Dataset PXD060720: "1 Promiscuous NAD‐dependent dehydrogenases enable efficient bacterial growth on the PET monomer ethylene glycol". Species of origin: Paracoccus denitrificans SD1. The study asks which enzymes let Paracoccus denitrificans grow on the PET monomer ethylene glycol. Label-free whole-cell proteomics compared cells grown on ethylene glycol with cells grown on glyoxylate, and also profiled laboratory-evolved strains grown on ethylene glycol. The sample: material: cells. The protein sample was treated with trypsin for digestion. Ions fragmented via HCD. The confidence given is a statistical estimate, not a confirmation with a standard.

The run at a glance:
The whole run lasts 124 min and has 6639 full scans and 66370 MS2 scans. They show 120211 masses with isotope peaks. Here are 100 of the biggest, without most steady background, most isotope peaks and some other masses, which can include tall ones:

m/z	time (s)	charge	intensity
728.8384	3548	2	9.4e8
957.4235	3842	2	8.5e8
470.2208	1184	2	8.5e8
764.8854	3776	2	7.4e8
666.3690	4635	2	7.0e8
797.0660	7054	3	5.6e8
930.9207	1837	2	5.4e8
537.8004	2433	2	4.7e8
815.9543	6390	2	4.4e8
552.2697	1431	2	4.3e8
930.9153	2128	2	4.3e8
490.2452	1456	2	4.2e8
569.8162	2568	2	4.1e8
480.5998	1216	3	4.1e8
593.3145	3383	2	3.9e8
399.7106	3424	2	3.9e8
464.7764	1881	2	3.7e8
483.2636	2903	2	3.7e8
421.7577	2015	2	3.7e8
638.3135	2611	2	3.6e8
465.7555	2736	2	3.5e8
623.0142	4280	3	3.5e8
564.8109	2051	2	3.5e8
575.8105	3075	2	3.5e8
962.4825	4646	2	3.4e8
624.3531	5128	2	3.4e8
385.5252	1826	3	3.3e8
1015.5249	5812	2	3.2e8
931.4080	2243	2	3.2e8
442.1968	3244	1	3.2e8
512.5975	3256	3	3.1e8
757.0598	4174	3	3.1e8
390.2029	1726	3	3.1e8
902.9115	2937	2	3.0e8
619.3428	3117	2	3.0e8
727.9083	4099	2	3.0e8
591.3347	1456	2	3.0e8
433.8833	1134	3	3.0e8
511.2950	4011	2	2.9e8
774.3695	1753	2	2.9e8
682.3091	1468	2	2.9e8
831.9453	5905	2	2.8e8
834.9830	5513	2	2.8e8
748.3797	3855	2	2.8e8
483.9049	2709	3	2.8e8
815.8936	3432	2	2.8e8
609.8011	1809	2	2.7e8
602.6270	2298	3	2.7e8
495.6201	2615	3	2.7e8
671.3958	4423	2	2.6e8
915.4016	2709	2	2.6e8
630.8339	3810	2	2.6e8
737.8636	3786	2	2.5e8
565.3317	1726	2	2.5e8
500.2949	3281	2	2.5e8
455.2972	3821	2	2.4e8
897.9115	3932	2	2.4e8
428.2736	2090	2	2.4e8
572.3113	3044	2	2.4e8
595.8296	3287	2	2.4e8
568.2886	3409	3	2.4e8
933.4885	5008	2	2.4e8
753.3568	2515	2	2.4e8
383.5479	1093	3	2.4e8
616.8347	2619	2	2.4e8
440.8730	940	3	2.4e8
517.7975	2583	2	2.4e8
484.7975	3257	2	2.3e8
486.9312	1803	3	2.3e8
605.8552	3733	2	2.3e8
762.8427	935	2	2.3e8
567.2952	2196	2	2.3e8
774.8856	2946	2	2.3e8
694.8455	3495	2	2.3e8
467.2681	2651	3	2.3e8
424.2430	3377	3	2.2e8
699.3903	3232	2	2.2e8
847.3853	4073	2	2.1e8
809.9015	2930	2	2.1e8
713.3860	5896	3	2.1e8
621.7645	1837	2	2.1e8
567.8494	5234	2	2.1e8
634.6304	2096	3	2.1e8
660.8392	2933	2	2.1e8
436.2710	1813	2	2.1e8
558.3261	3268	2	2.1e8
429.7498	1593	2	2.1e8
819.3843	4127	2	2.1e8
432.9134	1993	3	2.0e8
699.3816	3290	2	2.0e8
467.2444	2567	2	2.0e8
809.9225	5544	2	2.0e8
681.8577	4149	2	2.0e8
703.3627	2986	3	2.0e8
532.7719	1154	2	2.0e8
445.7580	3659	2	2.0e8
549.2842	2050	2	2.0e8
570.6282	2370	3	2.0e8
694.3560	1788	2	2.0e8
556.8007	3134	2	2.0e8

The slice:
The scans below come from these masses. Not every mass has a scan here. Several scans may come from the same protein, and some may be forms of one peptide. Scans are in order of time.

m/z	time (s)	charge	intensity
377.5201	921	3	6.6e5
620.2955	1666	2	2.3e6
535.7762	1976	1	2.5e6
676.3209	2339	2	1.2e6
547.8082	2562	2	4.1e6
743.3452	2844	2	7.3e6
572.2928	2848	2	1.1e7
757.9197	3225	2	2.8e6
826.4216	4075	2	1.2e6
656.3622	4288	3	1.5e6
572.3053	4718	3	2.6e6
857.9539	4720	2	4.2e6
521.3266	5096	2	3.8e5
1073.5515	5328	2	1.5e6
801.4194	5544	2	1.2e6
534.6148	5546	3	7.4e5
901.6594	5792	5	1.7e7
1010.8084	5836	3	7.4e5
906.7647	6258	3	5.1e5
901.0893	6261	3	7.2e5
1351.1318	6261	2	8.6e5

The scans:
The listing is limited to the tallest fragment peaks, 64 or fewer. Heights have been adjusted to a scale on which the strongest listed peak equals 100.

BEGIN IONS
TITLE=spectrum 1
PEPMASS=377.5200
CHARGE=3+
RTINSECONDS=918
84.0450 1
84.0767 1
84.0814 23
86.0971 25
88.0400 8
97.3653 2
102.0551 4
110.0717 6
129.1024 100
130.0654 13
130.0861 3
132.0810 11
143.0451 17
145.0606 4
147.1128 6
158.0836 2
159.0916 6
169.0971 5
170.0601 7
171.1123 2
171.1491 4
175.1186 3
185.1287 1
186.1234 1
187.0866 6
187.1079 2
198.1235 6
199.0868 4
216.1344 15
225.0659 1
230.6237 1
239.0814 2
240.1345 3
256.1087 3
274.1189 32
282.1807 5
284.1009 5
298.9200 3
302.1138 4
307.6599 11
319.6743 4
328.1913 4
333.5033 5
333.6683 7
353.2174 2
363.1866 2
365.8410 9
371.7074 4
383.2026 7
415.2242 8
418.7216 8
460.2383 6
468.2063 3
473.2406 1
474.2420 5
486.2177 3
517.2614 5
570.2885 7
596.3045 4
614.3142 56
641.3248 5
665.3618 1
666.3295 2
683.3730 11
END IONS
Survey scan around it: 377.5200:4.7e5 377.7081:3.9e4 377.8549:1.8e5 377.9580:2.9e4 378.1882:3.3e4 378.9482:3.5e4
Annotation:
* 147.1128 = y1
* 363.1866 = y3
* 460.2383 = y4
* 230.6237 = y4(2+)
* 517.2614 = y5
* 614.3142 = y6
* 307.6599 = y6(2+)
* 371.7074 = y7(2+)
* 415.2242 = y8(2+)
* 302.1138 = b2
* 129.1024 = y1-H2O
* 130.0861 = y1-NH3
* 596.3045 = y6-H2O
* 284.1009 = b2-H2O
* 88.0400 = a1
* 274.1189 = a2
* 468.2063 = internal PGPSE
* 84.0450 = imm. E-H2O
* 84.0814 = imm. K-NH3
* 102.0551 = imm. E
* 159.0916 = imm. W
Sequence: DWSKPGPSEK
Confidence: secure
Not ruled out: nothing close

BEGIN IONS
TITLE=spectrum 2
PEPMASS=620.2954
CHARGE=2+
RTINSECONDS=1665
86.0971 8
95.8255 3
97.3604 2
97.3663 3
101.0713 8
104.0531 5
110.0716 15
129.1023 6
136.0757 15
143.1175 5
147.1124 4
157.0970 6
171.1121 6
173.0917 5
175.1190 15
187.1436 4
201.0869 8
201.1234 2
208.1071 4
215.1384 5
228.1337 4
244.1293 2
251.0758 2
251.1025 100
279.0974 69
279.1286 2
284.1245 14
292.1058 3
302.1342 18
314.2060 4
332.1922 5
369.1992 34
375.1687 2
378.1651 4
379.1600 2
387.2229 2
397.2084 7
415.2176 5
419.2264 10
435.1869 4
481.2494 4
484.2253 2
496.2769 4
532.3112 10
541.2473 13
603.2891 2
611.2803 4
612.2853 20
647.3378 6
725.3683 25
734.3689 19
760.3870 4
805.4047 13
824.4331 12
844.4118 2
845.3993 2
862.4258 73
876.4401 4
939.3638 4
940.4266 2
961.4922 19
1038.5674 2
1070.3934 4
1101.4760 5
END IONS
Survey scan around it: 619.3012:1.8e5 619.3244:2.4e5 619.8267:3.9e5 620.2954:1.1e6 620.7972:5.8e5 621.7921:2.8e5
Annotation:
* 147.1124 = y1
* 332.1922 = y3
* 419.2264 = y4
* 532.3112 = y5
* 647.3378 = y6
* 734.3689 = y7
* 805.4047 = y8
* 862.4258 = y9
* 961.4922 = y10
* 481.2494 = y10(2+)
* 279.0974 = b2
* 378.1651 = b3
* 435.1869 = b4
* 129.1023 = y1-H2O
* 201.1234 = y2-NH3
* 844.4118 = y9-H2O
* 845.3993 = y9-NH3
* 251.1025 = a2
* 157.0970 = internal VG
* 228.1337 = internal VGA
* 86.0971 = imm. L/I
* 136.0757 = imm. Y
Sequence: DYVGASDLSNAK
Confidence: secure
Not ruled out: nothing close

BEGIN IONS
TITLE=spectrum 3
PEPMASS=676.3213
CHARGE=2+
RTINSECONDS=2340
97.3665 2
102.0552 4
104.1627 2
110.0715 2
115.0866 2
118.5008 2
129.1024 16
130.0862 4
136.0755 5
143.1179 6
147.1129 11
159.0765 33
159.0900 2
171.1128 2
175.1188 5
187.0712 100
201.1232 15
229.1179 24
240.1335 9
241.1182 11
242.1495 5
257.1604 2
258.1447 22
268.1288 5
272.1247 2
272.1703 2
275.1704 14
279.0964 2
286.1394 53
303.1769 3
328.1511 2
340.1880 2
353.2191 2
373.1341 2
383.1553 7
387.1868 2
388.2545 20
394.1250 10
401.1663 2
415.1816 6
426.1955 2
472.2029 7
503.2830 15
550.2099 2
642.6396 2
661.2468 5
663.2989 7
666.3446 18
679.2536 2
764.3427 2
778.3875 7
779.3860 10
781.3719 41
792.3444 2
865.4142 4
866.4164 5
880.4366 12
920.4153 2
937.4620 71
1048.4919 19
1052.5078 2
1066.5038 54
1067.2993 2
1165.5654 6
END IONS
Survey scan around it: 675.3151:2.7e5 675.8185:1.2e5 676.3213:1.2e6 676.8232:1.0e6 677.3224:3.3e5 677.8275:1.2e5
Annotation:
* 147.1129 = y1
* 275.1704 = y2
* 388.2545 = y3
* 503.2830 = y4
* 666.3446 = y5
* 781.3719 = y6
* 880.4366 = y7
* 937.4620 = y8
* 1066.5038 = y9
* 1165.5654 = y10
* 187.0712 = b2
* 286.1394 = b3
* 415.1816 = b4
* 472.2029 = b5
* 129.1024 = y1-H2O
* 130.0862 = y1-NH3
* 257.1604 = y2-H2O
* 764.3427 = y6-NH3
* 1048.4919 = y9-H2O
* 268.1288 = b3-H2O
* 159.0765 = a2
* 258.1447 = a3
* 387.1868 = a4
* 143.1179 = internal AV-CO
* 171.1128 = internal AV
* 201.1232 = internal VE-CO
* 229.1179 = internal VE
* 242.1495 = internal LQ
* 272.1247 = internal GVD
* 279.0964 = internal DY
* 394.1250 = internal DYD
* 401.1663 = internal EGVD
* 102.0552 = imm. E
* 136.0755 = imm. Y
Sequence: DAVEGVDYDLQK
Confidence: secure
Not ruled out: nothing close

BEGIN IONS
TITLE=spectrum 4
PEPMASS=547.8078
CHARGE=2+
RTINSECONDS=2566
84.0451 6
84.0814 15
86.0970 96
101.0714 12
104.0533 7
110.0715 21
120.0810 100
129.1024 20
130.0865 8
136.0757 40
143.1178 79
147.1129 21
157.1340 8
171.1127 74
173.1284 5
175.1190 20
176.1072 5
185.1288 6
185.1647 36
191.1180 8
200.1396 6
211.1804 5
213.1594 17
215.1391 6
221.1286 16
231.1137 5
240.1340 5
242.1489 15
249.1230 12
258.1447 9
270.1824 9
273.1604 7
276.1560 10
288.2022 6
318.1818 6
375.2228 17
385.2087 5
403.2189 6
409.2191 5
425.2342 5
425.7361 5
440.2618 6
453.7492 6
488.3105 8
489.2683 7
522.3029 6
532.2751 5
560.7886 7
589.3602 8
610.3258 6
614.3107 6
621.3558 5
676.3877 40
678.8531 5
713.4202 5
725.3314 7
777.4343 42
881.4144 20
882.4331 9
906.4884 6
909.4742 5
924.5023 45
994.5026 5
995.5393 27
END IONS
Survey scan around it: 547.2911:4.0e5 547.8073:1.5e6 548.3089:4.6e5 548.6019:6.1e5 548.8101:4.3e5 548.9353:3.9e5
Annotation:
* 147.1129 = y1
* 276.1560 = y2
* 375.2228 = y3
* 488.3105 = y4
* 589.3602 = y5
* 676.3877 = y6
* 777.4343 = y7
* 924.5023 = y8
* 995.5393 = y9
* 171.1127 = b2
* 318.1818 = b3
* 129.1024 = y1-H2O
* 130.0865 = y1-NH3
* 258.1447 = y2-H2O
* 906.4884 = y8-H2O
* 453.7492 = y8-H2O(2+)
* 489.2683 = y9-H2O(2+)
* 143.1178 = a2
* 185.1647 = internal IV-CO
* 213.1594 = internal IV
* 215.1391 = internal TI
* 221.1286 = internal FT-CO
* 231.1137 = internal FT-H2O
* 249.1230 = internal FT
* 403.2189 = internal TSTI
* 84.0451 = imm. E-H2O
* 84.0814 = imm. K-NH3
* 86.0970 = imm. L/I
* 120.0810 = imm. F
Sequence: VAFTSTIVEK
Confidence: secure
Not ruled out: nothing close

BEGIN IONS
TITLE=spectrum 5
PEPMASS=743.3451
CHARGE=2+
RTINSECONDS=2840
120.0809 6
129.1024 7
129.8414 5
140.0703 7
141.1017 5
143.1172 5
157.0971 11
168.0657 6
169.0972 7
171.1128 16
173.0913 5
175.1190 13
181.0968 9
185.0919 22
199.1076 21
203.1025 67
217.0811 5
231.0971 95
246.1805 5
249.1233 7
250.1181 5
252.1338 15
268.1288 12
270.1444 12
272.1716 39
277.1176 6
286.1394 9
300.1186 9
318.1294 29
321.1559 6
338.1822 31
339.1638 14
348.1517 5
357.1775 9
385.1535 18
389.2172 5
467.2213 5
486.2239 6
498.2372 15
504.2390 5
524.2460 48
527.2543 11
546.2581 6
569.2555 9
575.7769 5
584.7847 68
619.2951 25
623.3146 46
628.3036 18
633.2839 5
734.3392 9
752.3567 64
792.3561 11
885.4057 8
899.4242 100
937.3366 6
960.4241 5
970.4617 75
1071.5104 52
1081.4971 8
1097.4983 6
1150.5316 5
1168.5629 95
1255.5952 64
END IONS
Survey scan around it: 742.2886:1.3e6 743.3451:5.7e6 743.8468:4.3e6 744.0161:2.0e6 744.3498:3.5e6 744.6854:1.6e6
Annotation:
* 175.1190 = y1
* 338.1822 = y2
* 467.2213 = y3
* 524.2460 = y4
* 623.3146 = y5
* 752.3567 = y6
* 899.4242 = y7
* 970.4617 = y8
* 1071.5104 = y9
* 1168.5629 = y10
* 584.7847 = y10(2+)
* 1255.5952 = y11
* 628.3036 = y11(2+)
* 231.0971 = b2
* 318.1294 = b3
* 734.3392 = b7
* 321.1559 = y2-NH3
* 527.2543 = y9-H2O(2+)
* 575.7769 = y10-H2O(2+)
* 619.2951 = y11-H2O(2+)
* 300.1186 = b3-H2O
* 569.2555 = b6-H2O
* 203.1025 = a2
* 129.1024 = internal VG-CO
* 157.0971 = internal VG
* 171.1128 = internal PT-CO
* 173.0913 = internal TA
* 181.0968 = internal PT-H2O
* 185.0919 = internal SP
* 199.1076 = internal PT
* 217.0811 = internal ES
* 249.1233 = internal FE-CO
* 252.1338 = internal PTA-H2O
* 268.1288 = internal SPT-H2O
* 270.1444 = internal PTA
* 277.1176 = internal FE
* 286.1394 = internal SPT
* 357.1775 = internal SPTA
* 546.2581 = internal PTAFE
* 120.0809 = imm. F
Sequence: TESPTAFEVGEYR
Confidence: secure
Not ruled out: nothing close

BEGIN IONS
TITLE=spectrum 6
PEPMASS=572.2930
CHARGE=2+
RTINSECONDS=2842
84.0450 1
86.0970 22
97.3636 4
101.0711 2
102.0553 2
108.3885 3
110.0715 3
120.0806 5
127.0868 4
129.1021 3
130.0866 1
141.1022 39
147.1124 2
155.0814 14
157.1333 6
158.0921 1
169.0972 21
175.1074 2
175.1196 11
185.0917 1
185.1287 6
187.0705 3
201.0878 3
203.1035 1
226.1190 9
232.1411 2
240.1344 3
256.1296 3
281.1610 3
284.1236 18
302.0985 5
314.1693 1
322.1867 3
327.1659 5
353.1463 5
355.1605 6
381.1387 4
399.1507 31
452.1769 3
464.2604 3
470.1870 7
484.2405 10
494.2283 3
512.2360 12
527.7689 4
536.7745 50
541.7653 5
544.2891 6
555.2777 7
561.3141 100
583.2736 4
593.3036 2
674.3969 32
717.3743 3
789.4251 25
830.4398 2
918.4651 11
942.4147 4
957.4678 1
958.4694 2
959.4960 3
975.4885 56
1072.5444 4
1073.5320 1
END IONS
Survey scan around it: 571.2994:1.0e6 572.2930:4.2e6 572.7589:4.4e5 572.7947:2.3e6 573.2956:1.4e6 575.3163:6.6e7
Annotation:
* 175.1196 = y1
* 322.1867 = y2
* 464.2604 = y4
* 561.3141 = y5
* 281.1610 = y5(2+)
* 674.3969 = y6
* 789.4251 = y7
* 918.4651 = y8
* 975.4885 = y9
* 1072.5444 = y10
* 536.7745 = y10(2+)
* 169.0972 = b2
* 226.1190 = b3
* 355.1605 = b4
* 470.1870 = b5
* 583.2736 = b6
* 158.0921 = y1-NH3
* 544.2891 = y5-NH3
* 957.4678 = y9-H2O
* 958.4694 = y9-NH3
* 527.7689 = y10-H2O(2+)
* 452.1769 = b5-H2O
* 141.1022 = a2
* 327.1659 = a4
* 555.2777 = a6
* 127.0868 = internal PG-CO
* 155.0814 = internal PG
* 187.0705 = internal GE
* 240.1344 = internal PAA
* 284.1236 = internal PGE
* 302.0985 = internal GED
* 399.1507 = internal PGED
* 512.2360 = internal PGEDI
* 84.0450 = imm. E-H2O
* 86.0970 = imm. L/I
* 102.0553 = imm. E
* 120.0806 = imm. F
Sequence: APGEDIPAAFR
Confidence: secure
Not ruled out: nothing close

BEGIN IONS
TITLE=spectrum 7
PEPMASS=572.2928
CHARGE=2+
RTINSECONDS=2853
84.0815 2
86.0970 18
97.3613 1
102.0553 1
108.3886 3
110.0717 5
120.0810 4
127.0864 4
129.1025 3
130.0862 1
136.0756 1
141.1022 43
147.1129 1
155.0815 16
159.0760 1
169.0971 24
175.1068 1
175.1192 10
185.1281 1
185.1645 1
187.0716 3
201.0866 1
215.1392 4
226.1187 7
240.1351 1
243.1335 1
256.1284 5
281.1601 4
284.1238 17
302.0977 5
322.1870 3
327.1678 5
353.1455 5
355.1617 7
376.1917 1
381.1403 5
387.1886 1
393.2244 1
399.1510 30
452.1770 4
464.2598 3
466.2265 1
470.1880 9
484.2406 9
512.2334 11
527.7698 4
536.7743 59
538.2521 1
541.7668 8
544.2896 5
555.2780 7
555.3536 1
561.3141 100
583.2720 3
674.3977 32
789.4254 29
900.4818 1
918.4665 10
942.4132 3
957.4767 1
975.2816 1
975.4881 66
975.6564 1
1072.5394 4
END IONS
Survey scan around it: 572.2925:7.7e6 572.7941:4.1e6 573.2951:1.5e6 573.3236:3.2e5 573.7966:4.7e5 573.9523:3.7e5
The same precursor as scan 6 and at about the same time. Shared peaks include scan 6's y5, y5(2+), y6, y7, y8, y9, y10 and y10(2+).
Annotation:
* 175.1192 = y1
* 322.1870 = y2
* 393.2244 = y3
* 464.2598 = y4
* 561.3141 = y5
* 281.1601 = y5(2+)
* 674.3977 = y6
* 789.4254 = y7
* 918.4665 = y8
* 975.4881 = y9
* 1072.5394 = y10
* 536.7743 = y10(2+)
* 169.0971 = b2
* 226.1187 = b3
* 355.1617 = b4
* 470.1880 = b5
* 583.2720 = b6
* 544.2896 = y5-NH3
* 957.4767 = y9-H2O
* 527.7698 = y10-H2O(2+)
* 452.1770 = b5-H2O
* 141.1022 = a2
* 327.1678 = a4
* 555.2780 = a6
* 127.0864 = internal PG-CO
* 155.0815 = internal PG
* 159.0760 = internal GE-CO
* 187.0716 = internal GE
* 240.1351 = internal PAA
* 284.1238 = internal PGE
* 302.0977 = internal GED
* 399.1510 = internal PGED
* 512.2334 = internal PGEDI
* 86.0970 = imm. L/I
* 102.0553 = imm. E
* 120.0810 = imm. F
Sequence: APGEDIPAAFR
Confidence: secure
Not ruled out: nothing close

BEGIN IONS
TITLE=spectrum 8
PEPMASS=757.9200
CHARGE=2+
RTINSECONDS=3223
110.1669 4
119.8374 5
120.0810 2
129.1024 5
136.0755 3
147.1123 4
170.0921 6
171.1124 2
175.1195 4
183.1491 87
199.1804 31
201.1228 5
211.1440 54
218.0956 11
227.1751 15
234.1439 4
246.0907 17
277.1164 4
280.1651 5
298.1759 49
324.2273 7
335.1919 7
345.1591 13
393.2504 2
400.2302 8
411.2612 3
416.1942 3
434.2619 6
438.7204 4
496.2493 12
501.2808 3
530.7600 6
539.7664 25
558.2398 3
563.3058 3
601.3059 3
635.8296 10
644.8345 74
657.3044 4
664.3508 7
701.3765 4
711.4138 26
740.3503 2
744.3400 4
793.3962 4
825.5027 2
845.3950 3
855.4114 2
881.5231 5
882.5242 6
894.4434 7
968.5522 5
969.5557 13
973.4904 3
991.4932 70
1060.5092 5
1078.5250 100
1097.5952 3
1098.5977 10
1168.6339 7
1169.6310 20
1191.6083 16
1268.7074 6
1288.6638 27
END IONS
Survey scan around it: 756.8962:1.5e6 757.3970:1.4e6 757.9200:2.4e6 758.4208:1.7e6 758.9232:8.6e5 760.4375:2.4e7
Annotation:
* 147.1123 = y1
* 234.1439 = y2
* 335.1919 = y3
* 434.2619 = y4
* 563.3058 = y5
* 664.3508 = y6
* 793.3962 = y7
* 894.4434 = y8
* 991.4932 = y9
* 496.2493 = y9(2+)
* 1078.5250 = y10
* 539.7664 = y10(2+)
* 1191.6083 = y11
* 1288.6638 = y12
* 644.8345 = y12(2+)
* 701.3765 = y13(2+)
* 227.1751 = b2
* 324.2273 = b3
* 129.1024 = y1-H2O
* 438.7204 = y8-H2O(2+)
* 973.4904 = y9-H2O
* 1060.5092 = y10-H2O
* 530.7600 = y10-H2O(2+)
* 635.8296 = y12-H2O(2+)
* 199.1804 = a2
* 183.1491 = internal LP-CO
* 201.1228 = internal IS
* 211.1440 = internal LP
* 280.1651 = internal PIS-H2O
* 298.1759 = internal PIS
* 411.2612 = internal LPIS
* 558.2398 = internal PTETE
* 657.3044 = internal PTETEV
Sequence: LLPISPTETEVTSK
Confidence: secure
Not ruled out: nothing close
Likely also present: NMVAESGLPITPAGR (2+), giving y1 175.1195, b2 246.0907, b3 345.1591, y4 400.2302, b4 416.1942, y5 501.2808, y7 711.4138, y9 881.5231, y10 968.5522, y11 1097.5952, y12 1168.6339

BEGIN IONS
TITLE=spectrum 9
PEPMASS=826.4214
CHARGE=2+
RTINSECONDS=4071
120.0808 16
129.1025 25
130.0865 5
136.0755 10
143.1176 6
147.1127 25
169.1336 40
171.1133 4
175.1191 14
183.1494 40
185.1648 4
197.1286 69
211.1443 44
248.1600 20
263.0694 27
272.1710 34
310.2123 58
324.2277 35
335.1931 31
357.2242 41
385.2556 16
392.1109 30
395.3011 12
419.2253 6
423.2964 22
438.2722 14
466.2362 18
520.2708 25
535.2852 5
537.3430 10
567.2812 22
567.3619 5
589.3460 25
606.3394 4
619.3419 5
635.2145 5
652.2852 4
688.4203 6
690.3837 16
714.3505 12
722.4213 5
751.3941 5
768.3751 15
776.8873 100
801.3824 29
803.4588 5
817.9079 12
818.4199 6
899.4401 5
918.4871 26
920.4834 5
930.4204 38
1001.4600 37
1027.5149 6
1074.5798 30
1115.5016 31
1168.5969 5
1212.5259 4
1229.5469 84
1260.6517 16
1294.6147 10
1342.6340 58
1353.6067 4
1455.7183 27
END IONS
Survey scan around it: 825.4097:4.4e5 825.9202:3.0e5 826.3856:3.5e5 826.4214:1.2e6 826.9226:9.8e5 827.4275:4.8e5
Annotation:
* 147.1127 = y1
* 248.1600 = y2
* 335.1931 = y3
* 466.2362 = y4
* 567.2812 = y5
* 714.3505 = y6
* 801.3824 = y7
* 930.4204 = y8
* 1001.4600 = y9
* 1115.5016 = y10
* 1229.5469 = y11
* 1342.6340 = y12
* 1455.7183 = y13
* 776.8873 = y14(2+)
* 197.1286 = b2
* 310.2123 = b3
* 423.2964 = b4
* 537.3430 = b5
* 722.4213 = b7
* 129.1025 = y1-H2O
* 130.0865 = y1-NH3
* 1212.5259 = y11-NH3
* 768.3751 = y14-NH3(2+)
* 920.4834 = b9-H2O
* 1168.5969 = b11-H2O
* 169.1336 = a2
* 395.3011 = a4
* 817.9079 = parent-NH3(2+)
* 183.1494 = internal PL-CO
* 211.1443 = internal PL
* 324.2277 = internal PLL
* 438.2722 = internal PLLN
* 120.0808 = imm. F
Sequence: VPLLNNAESFTMSTK
Confidence: secure
Not ruled out: nothing close

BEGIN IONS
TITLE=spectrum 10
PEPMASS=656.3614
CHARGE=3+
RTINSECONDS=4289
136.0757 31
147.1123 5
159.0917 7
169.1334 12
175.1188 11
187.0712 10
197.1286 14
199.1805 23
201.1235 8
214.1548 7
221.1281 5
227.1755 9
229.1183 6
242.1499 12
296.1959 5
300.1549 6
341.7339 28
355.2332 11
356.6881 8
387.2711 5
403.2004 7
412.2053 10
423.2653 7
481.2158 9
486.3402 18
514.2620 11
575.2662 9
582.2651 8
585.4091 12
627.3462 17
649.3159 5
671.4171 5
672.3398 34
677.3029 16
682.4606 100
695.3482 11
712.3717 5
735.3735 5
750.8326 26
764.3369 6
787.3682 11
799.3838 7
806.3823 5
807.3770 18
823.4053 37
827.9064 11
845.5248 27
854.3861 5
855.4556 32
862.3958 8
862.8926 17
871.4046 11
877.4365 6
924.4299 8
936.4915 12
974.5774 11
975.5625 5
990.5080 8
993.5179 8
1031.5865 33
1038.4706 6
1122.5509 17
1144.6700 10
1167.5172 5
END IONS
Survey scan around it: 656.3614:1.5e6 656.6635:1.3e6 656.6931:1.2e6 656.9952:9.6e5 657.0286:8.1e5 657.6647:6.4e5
Annotation:
* 175.1188 = y1
* 387.2711 = y3
* 486.3402 = y4
* 585.4091 = y5
* 682.4606 = y6
* 341.7339 = y6(2+)
* 845.5248 = y7
* 423.2653 = y7(2+)
* 1031.5865 = y9
* 1144.6700 = y10
* 481.2158 = b5
* 582.2651 = b6
* 695.3482 = b7
* 823.4053 = b8
* 412.2053 = b8(2+)
* 936.4915 = b9
* 993.5179 = b10
* 1122.5509 = b11
* 806.3823 = b8-NH3
* 403.2004 = b8-H2O(2+)
* 169.1334 = internal PV-CO
* 187.0712 = internal GE
* 197.1286 = internal PV
* 214.1548 = internal LQ-CO
* 242.1499 = internal LQ
* 296.1959 = internal PVV
* 300.1549 = internal IGE
* 355.2332 = internal LQI
* 136.0757 = imm. Y
Sequence: TGNHATLQIGEYPVVIVR
Confidence: secure
Not ruled out: nothing close
Likely also present: LREDILDLGQADGHVLIDGETGTGK (4+), giving y1 147.1123, b4 514.2620, b5 627.3462, y7 649.3159, y8 764.3369, b7 855.4556, y10 990.5080

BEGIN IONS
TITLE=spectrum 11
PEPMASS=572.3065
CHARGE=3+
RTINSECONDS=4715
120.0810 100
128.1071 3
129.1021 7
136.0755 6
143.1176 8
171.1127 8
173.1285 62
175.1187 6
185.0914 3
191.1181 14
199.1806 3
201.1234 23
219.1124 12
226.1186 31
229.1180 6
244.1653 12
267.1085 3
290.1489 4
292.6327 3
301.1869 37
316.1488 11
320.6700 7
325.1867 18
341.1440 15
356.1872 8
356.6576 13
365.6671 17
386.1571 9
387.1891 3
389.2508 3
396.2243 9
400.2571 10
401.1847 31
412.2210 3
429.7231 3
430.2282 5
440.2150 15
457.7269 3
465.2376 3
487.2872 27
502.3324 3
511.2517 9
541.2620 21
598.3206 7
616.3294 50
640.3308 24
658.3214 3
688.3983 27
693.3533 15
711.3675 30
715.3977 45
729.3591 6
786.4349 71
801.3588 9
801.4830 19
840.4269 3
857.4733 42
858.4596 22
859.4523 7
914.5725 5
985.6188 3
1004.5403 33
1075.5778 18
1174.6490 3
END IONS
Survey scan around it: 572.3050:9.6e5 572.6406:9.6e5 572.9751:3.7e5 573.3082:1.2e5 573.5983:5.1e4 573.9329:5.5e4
Annotation:
* 244.1653 = y2
* 301.1869 = y3
* 400.2571 = y4
* 487.2872 = y5
* 616.3294 = y6
* 715.3977 = y7
* 786.4349 = y8
* 857.4733 = y9
* 1004.5403 = y10
* 1075.5778 = y11
* 1174.6490 = y12
* 201.1234 = b2
* 316.1488 = b3
* 541.2620 = b5
* 640.3308 = b6
* 711.3675 = b7
* 129.1021 = y1-H2O
* 598.3206 = y6-H2O
* 693.3533 = b7-H2O
* 840.4269 = b8-H2O
* 173.1285 = a2
* 143.1176 = internal VA-CO
* 171.1127 = internal VA
* 191.1181 = internal AF-CO
* 219.1124 = internal AF
* 226.1186 = internal PQ
* 229.1180 = internal VE
* 290.1489 = internal AFA
* 325.1867 = internal PQV
* 341.1440 = internal DPQ
* 387.1891 = internal AVES
* 396.2243 = internal PQVA
* 440.2150 = internal VDPQ
* 120.0810 = imm. F
Sequence: TVDPQVAFAAVESVGPK
Confidence: secure
Not ruled out: nothing close
Likely also present: HEHPTQALLDALTIR (3+), giving y1 175.1187, b2 267.1085, y3 389.2508, y4 502.3324, y6 688.3983, b7 801.3588, y7 801.4830, y8 914.5725

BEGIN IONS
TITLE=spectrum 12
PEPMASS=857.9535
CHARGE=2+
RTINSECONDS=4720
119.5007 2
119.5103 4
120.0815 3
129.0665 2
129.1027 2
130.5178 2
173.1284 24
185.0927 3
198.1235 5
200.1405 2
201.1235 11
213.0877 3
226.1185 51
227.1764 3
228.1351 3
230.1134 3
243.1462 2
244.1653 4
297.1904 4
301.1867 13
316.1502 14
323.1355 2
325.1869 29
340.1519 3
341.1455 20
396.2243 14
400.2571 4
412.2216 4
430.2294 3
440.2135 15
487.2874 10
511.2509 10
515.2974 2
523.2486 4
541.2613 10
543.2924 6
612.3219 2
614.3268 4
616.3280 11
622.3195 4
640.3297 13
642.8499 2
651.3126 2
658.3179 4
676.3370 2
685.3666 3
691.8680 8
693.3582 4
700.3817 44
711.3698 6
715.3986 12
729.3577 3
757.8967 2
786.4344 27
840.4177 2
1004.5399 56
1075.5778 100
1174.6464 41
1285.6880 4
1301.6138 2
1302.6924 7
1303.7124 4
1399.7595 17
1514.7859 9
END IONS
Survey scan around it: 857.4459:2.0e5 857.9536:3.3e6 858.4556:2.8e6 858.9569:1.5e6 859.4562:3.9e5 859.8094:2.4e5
Same neutral mass as scan 11, in a different charge state and at about the same time. The peaks in common include scan 11's y4, y5, y6, y7, y8, y10, y11 and y12.
Annotation:
* 244.1653 = y2
* 301.1867 = y3
* 400.2571 = y4
* 487.2874 = y5
* 616.3280 = y6
* 715.3986 = y7
* 786.4344 = y8
* 1004.5399 = y10
* 1075.5778 = y11
* 1174.6464 = y12
* 1399.7595 = y14
* 700.3817 = y14(2+)
* 1514.7859 = y15
* 757.8967 = y15(2+)
* 201.1235 = b2
* 316.1502 = b3
* 541.2613 = b5
* 640.3297 = b6
* 711.3698 = b7
* 129.1027 = y1-H2O
* 1285.6880 = y13-NH3
* 642.8499 = y13-H2O(2+)
* 691.8680 = y14-NH3(2+)
* 523.2486 = b5-H2O
* 622.3195 = b6-H2O
* 693.3582 = b7-H2O
* 840.4177 = b8-H2O
* 173.1284 = a2
* 185.0927 = internal DP-CO
* 198.1235 = internal PQ-CO
* 200.1405 = internal QV-CO
* 213.0877 = internal DP
* 226.1185 = internal PQ
* 228.1351 = internal QV
* 325.1869 = internal PQV
* 341.1455 = internal DPQ
* 396.2243 = internal PQVA
* 440.2135 = internal VDPQ
* 543.2924 = internal PQVAF
* 614.3268 = internal PQVAFA
* 120.0815 = imm. F
Sequence: TVDPQVAFAAVESVGPK
Confidence: secure
Not ruled out: nothing close

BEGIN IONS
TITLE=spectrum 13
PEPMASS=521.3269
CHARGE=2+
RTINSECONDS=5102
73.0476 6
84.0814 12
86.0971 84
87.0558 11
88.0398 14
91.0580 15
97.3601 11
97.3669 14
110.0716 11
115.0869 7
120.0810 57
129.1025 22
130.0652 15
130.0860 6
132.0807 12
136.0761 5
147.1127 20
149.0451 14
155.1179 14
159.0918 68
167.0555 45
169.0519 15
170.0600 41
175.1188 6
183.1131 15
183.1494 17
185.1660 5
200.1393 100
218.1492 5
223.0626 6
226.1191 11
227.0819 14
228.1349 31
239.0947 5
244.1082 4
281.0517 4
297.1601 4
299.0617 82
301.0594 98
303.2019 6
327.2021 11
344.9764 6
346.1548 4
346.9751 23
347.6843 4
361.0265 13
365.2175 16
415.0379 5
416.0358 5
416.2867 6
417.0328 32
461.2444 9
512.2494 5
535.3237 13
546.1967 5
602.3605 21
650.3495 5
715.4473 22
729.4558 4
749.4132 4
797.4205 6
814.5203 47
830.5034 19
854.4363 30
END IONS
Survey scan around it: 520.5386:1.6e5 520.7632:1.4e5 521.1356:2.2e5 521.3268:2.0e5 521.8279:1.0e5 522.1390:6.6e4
Annotation:
* 147.1127 = y1
* 303.2019 = y3
* 416.2867 = y4
* 602.3605 = y5
* 715.4473 = y6
* 814.5203 = y7
* 228.1349 = b2
* 327.2021 = b3
* 129.1025 = y1-H2O
* 130.0860 = y1-NH3
* 87.0558 = a1
* 200.1393 = a2
* 84.0814 = imm. K-NH3
* 86.0971 = imm. L/I
* 159.0918 = imm. W
Sequence: NIVLWLGVK
Confidence: secure
Not ruled out: nothing close

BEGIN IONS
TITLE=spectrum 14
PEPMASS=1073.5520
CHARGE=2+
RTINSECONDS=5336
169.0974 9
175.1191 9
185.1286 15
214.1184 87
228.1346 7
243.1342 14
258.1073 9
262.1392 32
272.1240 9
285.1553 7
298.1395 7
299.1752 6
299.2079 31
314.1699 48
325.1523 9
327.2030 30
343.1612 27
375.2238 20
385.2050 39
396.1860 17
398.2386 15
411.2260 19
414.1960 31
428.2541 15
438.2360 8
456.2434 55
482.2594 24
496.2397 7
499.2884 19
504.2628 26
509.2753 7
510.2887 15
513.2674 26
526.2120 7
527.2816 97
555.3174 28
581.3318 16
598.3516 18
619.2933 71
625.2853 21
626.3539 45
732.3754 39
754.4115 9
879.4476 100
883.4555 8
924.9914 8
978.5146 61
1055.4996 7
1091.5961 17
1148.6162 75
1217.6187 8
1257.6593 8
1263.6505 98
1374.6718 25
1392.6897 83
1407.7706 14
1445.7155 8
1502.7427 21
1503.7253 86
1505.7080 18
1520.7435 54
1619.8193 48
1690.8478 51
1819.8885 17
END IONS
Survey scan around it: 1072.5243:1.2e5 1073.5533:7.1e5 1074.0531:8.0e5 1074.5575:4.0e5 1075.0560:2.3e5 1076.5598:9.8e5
Annotation: no assignments
Sequence: no reliable match

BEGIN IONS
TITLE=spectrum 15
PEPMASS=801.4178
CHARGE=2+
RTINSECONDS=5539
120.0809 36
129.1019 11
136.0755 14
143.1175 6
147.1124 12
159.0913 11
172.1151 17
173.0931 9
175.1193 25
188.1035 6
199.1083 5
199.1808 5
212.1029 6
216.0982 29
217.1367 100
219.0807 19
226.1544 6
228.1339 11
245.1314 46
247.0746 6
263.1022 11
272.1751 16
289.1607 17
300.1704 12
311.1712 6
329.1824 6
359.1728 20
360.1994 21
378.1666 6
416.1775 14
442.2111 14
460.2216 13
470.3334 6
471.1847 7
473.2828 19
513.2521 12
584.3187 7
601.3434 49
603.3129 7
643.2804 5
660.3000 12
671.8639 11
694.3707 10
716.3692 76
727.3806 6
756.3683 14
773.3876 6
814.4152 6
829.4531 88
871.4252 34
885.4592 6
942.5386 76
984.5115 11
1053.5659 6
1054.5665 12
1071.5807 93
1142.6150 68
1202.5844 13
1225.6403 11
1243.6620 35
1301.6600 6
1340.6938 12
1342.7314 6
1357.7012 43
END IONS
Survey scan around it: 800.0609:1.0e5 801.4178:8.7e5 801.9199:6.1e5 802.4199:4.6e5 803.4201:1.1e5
Annotation:
* 175.1193 = y1
* 289.1607 = y2
* 360.1994 = y3
* 473.2828 = y4
* 601.3434 = y5
* 716.3692 = y6
* 829.4531 = y7
* 942.5386 = y8
* 1071.5807 = y9
* 1142.6150 = y10
* 1243.6620 = y11
* 1357.7012 = y12
* 245.1314 = b2
* 359.1728 = b3
* 460.2216 = b4
* 660.3000 = b6
* 773.3876 = b7
* 584.3187 = y5-NH3
* 1053.5659 = y9-H2O
* 1225.6403 = y11-H2O
* 1340.6938 = y12-NH3
* 727.3806 = y13-NH3(2+)
* 442.2111 = b4-H2O
* 513.2521 = b5-H2O
* 643.2804 = b6-NH3
* 756.3683 = b7-NH3
* 217.1367 = a2
* 173.0931 = internal TA
* 188.1035 = internal NT-CO
* 216.0982 = internal NT
* 228.1339 = internal LN
* 311.1712 = internal LNT-H2O
* 329.1824 = internal LNT
* 416.1775 = internal NTAE
Sequence: MLNTAEILDQLANR
Confidence: secure
Not ruled out: nothing close

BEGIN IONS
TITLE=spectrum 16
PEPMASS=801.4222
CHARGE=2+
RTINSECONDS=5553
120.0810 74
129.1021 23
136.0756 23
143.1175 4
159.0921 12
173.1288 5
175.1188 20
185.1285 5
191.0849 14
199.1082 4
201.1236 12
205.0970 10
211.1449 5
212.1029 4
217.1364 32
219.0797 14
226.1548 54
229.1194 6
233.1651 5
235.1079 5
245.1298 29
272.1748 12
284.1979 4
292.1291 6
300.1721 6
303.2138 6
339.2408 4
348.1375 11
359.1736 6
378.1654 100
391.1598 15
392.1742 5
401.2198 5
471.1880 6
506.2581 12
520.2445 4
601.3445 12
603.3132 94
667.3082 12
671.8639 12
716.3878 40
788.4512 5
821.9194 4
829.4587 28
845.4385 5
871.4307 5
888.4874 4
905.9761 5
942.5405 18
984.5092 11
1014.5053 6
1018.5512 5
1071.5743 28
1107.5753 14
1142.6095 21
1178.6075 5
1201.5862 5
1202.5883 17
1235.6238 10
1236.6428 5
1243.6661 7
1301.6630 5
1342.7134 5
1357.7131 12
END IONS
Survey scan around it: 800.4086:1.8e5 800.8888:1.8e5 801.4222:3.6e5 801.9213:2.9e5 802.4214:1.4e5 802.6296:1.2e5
Same precursor as scan 15 and at about the same time. Shared peaks include scan 15's y1, y5, y7, y8, y9, y10, y11 and y12.
Annotation:
* 175.1188 = y1
* 601.3445 = y5
* 829.4587 = y7
* 942.5405 = y8
* 1071.5743 = y9
* 1142.6095 = y10
* 1243.6661 = y11
* 1357.7131 = y12
* 245.1298 = b2
* 359.1736 = b3
* 217.1364 = a2
Sequence: MLNTAEILDQLANR
Confidence: secure
Not ruled out: nothing close

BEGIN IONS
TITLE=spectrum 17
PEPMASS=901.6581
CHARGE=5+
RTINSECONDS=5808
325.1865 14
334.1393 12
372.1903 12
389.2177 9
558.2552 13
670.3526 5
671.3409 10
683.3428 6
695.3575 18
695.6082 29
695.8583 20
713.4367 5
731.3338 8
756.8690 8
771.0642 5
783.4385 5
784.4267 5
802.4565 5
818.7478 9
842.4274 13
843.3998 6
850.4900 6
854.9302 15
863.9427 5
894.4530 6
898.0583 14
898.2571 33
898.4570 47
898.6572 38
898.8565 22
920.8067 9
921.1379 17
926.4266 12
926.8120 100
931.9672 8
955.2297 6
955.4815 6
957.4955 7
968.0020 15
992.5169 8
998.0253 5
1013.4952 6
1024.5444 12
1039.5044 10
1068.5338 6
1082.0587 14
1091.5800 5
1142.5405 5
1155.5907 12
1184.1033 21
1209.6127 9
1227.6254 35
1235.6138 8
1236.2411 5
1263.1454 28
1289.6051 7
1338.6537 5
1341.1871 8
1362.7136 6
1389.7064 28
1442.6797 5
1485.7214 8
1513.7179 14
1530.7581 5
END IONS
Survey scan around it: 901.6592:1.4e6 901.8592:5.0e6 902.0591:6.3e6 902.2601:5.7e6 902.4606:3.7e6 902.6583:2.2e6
Annotation: no assignments
Sequence: no peptide assigned

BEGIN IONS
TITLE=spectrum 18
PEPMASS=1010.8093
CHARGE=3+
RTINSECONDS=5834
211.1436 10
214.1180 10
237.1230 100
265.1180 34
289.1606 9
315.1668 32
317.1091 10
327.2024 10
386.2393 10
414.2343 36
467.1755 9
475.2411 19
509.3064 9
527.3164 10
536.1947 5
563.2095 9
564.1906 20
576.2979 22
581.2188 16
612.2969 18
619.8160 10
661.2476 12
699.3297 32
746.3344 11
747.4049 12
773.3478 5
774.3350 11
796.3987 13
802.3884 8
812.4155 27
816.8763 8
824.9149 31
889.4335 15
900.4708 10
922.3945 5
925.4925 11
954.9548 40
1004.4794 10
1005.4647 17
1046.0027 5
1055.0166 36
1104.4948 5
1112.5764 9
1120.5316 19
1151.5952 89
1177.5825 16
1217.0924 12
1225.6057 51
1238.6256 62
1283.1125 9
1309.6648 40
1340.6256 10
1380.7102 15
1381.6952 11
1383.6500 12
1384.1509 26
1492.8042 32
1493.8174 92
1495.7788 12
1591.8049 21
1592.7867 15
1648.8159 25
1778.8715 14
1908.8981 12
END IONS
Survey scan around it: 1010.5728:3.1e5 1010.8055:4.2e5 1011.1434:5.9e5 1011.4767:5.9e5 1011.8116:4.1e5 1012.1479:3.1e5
Annotation:
* 289.1606 = y2
* 475.2411 = y3
* 612.2969 = y4
* 699.3297 = y5
* 812.4155 = y6
* 925.4925 = y7
* 1151.5952 = y9
* 576.2979 = y9(2+)
* 1238.6256 = y10
* 619.8160 = y10(2+)
* 1309.6648 = y11
* 1380.7102 = y12
* 1591.8049 = y14
* 796.3987 = y14(2+)
* 1648.8159 = y15
* 824.9149 = y15(2+)
* 889.4335 = y16(2+)
* 1908.8981 = y17
* 954.9548 = y17(2+)
* 1004.4794 = y18(2+)
* 1055.0166 = y19(2+)
* 1120.5316 = y20(2+)
* 1225.6057 = y22(2+)
* 1383.6500 = y25(2+)
* 265.1180 = b2
* 467.1755 = b4
* 581.2188 = b5
* 922.3945 = b8
* 1046.0027 = y19-H2O(2+)
* 1217.0924 = y22-NH3(2+)
* 563.2095 = b5-H2O
* 564.1906 = b5-NH3
* 661.2476 = b6-NH3
* 773.3478 = b7-H2O
* 774.3350 = b7-NH3
* 1104.4948 = b10-H2O
* 237.1230 = a2
* 211.1436 = internal PL
* 317.1091 = internal SDN
* 1384.1509 = y25(2+) iso1
Sequence: TYSDNPLMTVMEGPNAASPEILSHWNR
Confidence: secure
Not ruled out: nothing close
Likely also present: TVNVLPQGVVLGATYVFNK (2+), giving b3 315.1668, b4 414.2343, b5 527.3164, y14 1492.8042

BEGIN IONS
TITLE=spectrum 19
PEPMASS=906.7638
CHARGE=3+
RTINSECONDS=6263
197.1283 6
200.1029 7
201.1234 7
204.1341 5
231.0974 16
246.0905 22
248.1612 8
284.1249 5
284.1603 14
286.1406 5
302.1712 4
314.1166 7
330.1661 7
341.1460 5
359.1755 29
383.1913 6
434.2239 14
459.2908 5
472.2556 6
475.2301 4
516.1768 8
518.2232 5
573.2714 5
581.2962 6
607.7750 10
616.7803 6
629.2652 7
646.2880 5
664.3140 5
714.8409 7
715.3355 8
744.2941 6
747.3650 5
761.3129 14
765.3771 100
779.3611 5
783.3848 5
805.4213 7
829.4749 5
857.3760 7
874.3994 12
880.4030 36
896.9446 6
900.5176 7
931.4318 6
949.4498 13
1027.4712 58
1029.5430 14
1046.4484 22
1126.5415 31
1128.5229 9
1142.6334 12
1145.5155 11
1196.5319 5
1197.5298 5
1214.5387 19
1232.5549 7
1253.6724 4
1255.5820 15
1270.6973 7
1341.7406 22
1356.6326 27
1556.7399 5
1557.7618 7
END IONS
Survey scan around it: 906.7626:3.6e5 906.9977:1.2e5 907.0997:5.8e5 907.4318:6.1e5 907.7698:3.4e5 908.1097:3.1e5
Annotation:
* 248.1612 = y2
* 434.2239 = y4
* 581.2962 = y5
* 765.3771 = y7
* 383.1913 = y7(2+)
* 880.4030 = y8
* 1027.4712 = y9
* 1126.5415 = y10
* 1255.5820 = y11
* 1356.6326 = y12
* 1556.7399 = y14
* 200.1029 = b2
* 747.3650 = y7-H2O
* 201.1234 = internal SI
* 231.0974 = internal TE
* 284.1603 = internal SIT-H2O
* 286.1406 = internal DLG
* 302.1712 = internal SIT
* 330.1661 = internal TEV
* 518.2232 = internal PSFGE
Sequence: QAM(ox)SDLDLGDVSITEVFDPSFGETK as its M+1 isotope
Confidence: probable
Not ruled out: nothing close

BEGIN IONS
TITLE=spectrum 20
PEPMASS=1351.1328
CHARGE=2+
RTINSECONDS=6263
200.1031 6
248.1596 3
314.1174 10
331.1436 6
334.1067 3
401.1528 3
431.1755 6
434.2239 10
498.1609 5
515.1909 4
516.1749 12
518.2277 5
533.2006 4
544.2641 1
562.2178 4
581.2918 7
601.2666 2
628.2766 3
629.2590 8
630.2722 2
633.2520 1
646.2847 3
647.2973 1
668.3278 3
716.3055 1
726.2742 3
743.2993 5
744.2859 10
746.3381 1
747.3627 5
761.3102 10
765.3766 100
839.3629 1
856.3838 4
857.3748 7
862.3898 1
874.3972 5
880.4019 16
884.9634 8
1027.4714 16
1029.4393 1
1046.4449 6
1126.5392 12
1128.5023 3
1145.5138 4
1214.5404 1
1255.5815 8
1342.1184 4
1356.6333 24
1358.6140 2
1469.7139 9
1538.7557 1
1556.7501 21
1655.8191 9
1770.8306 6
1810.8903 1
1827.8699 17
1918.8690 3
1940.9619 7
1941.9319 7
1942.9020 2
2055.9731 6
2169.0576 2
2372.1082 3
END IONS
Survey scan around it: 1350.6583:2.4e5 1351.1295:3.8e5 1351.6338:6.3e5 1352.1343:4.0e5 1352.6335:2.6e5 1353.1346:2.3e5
Annotation:
* 248.1596 = y2
* 434.2239 = y4
* 581.2918 = y5
* 668.3278 = y6
* 765.3766 = y7
* 880.4019 = y8
* 1027.4714 = y9
* 1126.5392 = y10
* 1255.5815 = y11
* 1356.6333 = y12
* 1469.7139 = y13
* 1556.7501 = y14
* 1655.8191 = y15
* 1770.8306 = y16
* 1827.8699 = y17
* 1940.9619 = y18
* 2055.9731 = y19
* 2169.0576 = y20
* 200.1031 = b2
* 331.1436 = b3
* 533.2006 = b5
* 646.2847 = b6
* 761.3102 = b7
* 874.3972 = b8
* 1046.4449 = b10
* 1145.5138 = b11
* 747.3627 = y7-H2O
* 862.3898 = y8-H2O
* 314.1174 = b3-NH3
* 401.1528 = b4-NH3
* 515.1909 = b5-H2O
* 516.1749 = b5-NH3
* 628.2766 = b6-H2O
* 629.2590 = b6-NH3
* 743.2993 = b7-H2O
* 744.2859 = b7-NH3
* 856.3838 = b8-H2O
* 857.3748 = b8-NH3
* 1214.5404 = b12-H2O
* 1918.8690 = b18-H2O
* 1342.1184 = parent-H2O(2+)
* 334.1067 = internal MSD
* 431.1755 = internal SDLD
* 518.2277 = internal PSFGE
Sequence: QAMSDLDLGDVSITEVFDPSFGETK
Confidence: secure
Not ruled out: nothing close

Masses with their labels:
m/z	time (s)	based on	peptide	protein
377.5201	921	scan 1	DWSKPGPSEK	secF
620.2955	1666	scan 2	DYVGASDLSNAK	Rieske (2Fe-2S) domain protein (A1B5X2)
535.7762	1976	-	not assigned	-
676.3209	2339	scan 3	DAVEGVDYDLQK	Rieske (2Fe-2S) domain protein (A1B5X2)
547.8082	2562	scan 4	VAFTSTIVEK	Rieske (2Fe-2S) domain protein (A1B5X2)
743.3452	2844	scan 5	TESPTAFEVGEYR	secF
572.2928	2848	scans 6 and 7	APGEDIPAAFR	secF
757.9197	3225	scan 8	LLPISPTETEVTSK	Rieske (2Fe-2S) domain protein (A1B5X2)
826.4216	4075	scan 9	VPLLNNAESFTMSTK	Rieske (2Fe-2S) domain protein (A1B5X2)
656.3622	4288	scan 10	TGNHATLQIGEYPVVIVR	Rieske (2Fe-2S) domain protein (A1B5X2)
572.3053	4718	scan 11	TVDPQVAFAAVESVGPK	secF
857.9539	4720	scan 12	TVDPQVAFAAVESVGPK	secF
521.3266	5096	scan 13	NIVLWLGVK	secF
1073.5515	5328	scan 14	not assigned	-
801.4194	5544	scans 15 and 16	MLNTAEILDQLANR	Rieske (2Fe-2S) domain protein (A1B5X2)
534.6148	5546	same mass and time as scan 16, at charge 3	MLNTAEILDQLANR	Rieske (2Fe-2S) domain protein (A1B5X2)
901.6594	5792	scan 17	not assigned	-
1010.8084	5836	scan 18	TYSDNPLMTVMEGPNAASPEILSHWNR	Rieske (2Fe-2S) domain protein (A1B5X2)
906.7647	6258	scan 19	QAM(ox)SDLDLGDVSITEVFDPSFGETK as its M+1 isotope	secF
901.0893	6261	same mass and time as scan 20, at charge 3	QAMSDLDLGDVSITEVFDPSFGETK	secF
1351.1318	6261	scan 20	QAMSDLDLGDVSITEVFDPSFGETK	secF

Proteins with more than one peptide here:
- Scans 1, 5, 6, 7, 11, 12, 13, 19 and 20: 6 peptides of Protein-export membrane protein SecF (secF, A1B1X2). These scans cover residues 57-94, 124-140, 297-305 and 307-327 of its 330 residues.
- Scans 2, 3, 4, 8, 9, 10, 15, 16 and 18: 8 peptides of Rieske (2Fe-2S) domain protein (Pden_2832, A1B5X2). These scans cover residues 1-14, 55-72, 167-188, 214-240, 263-277, 317-330 and 336-347 of its 412 residues.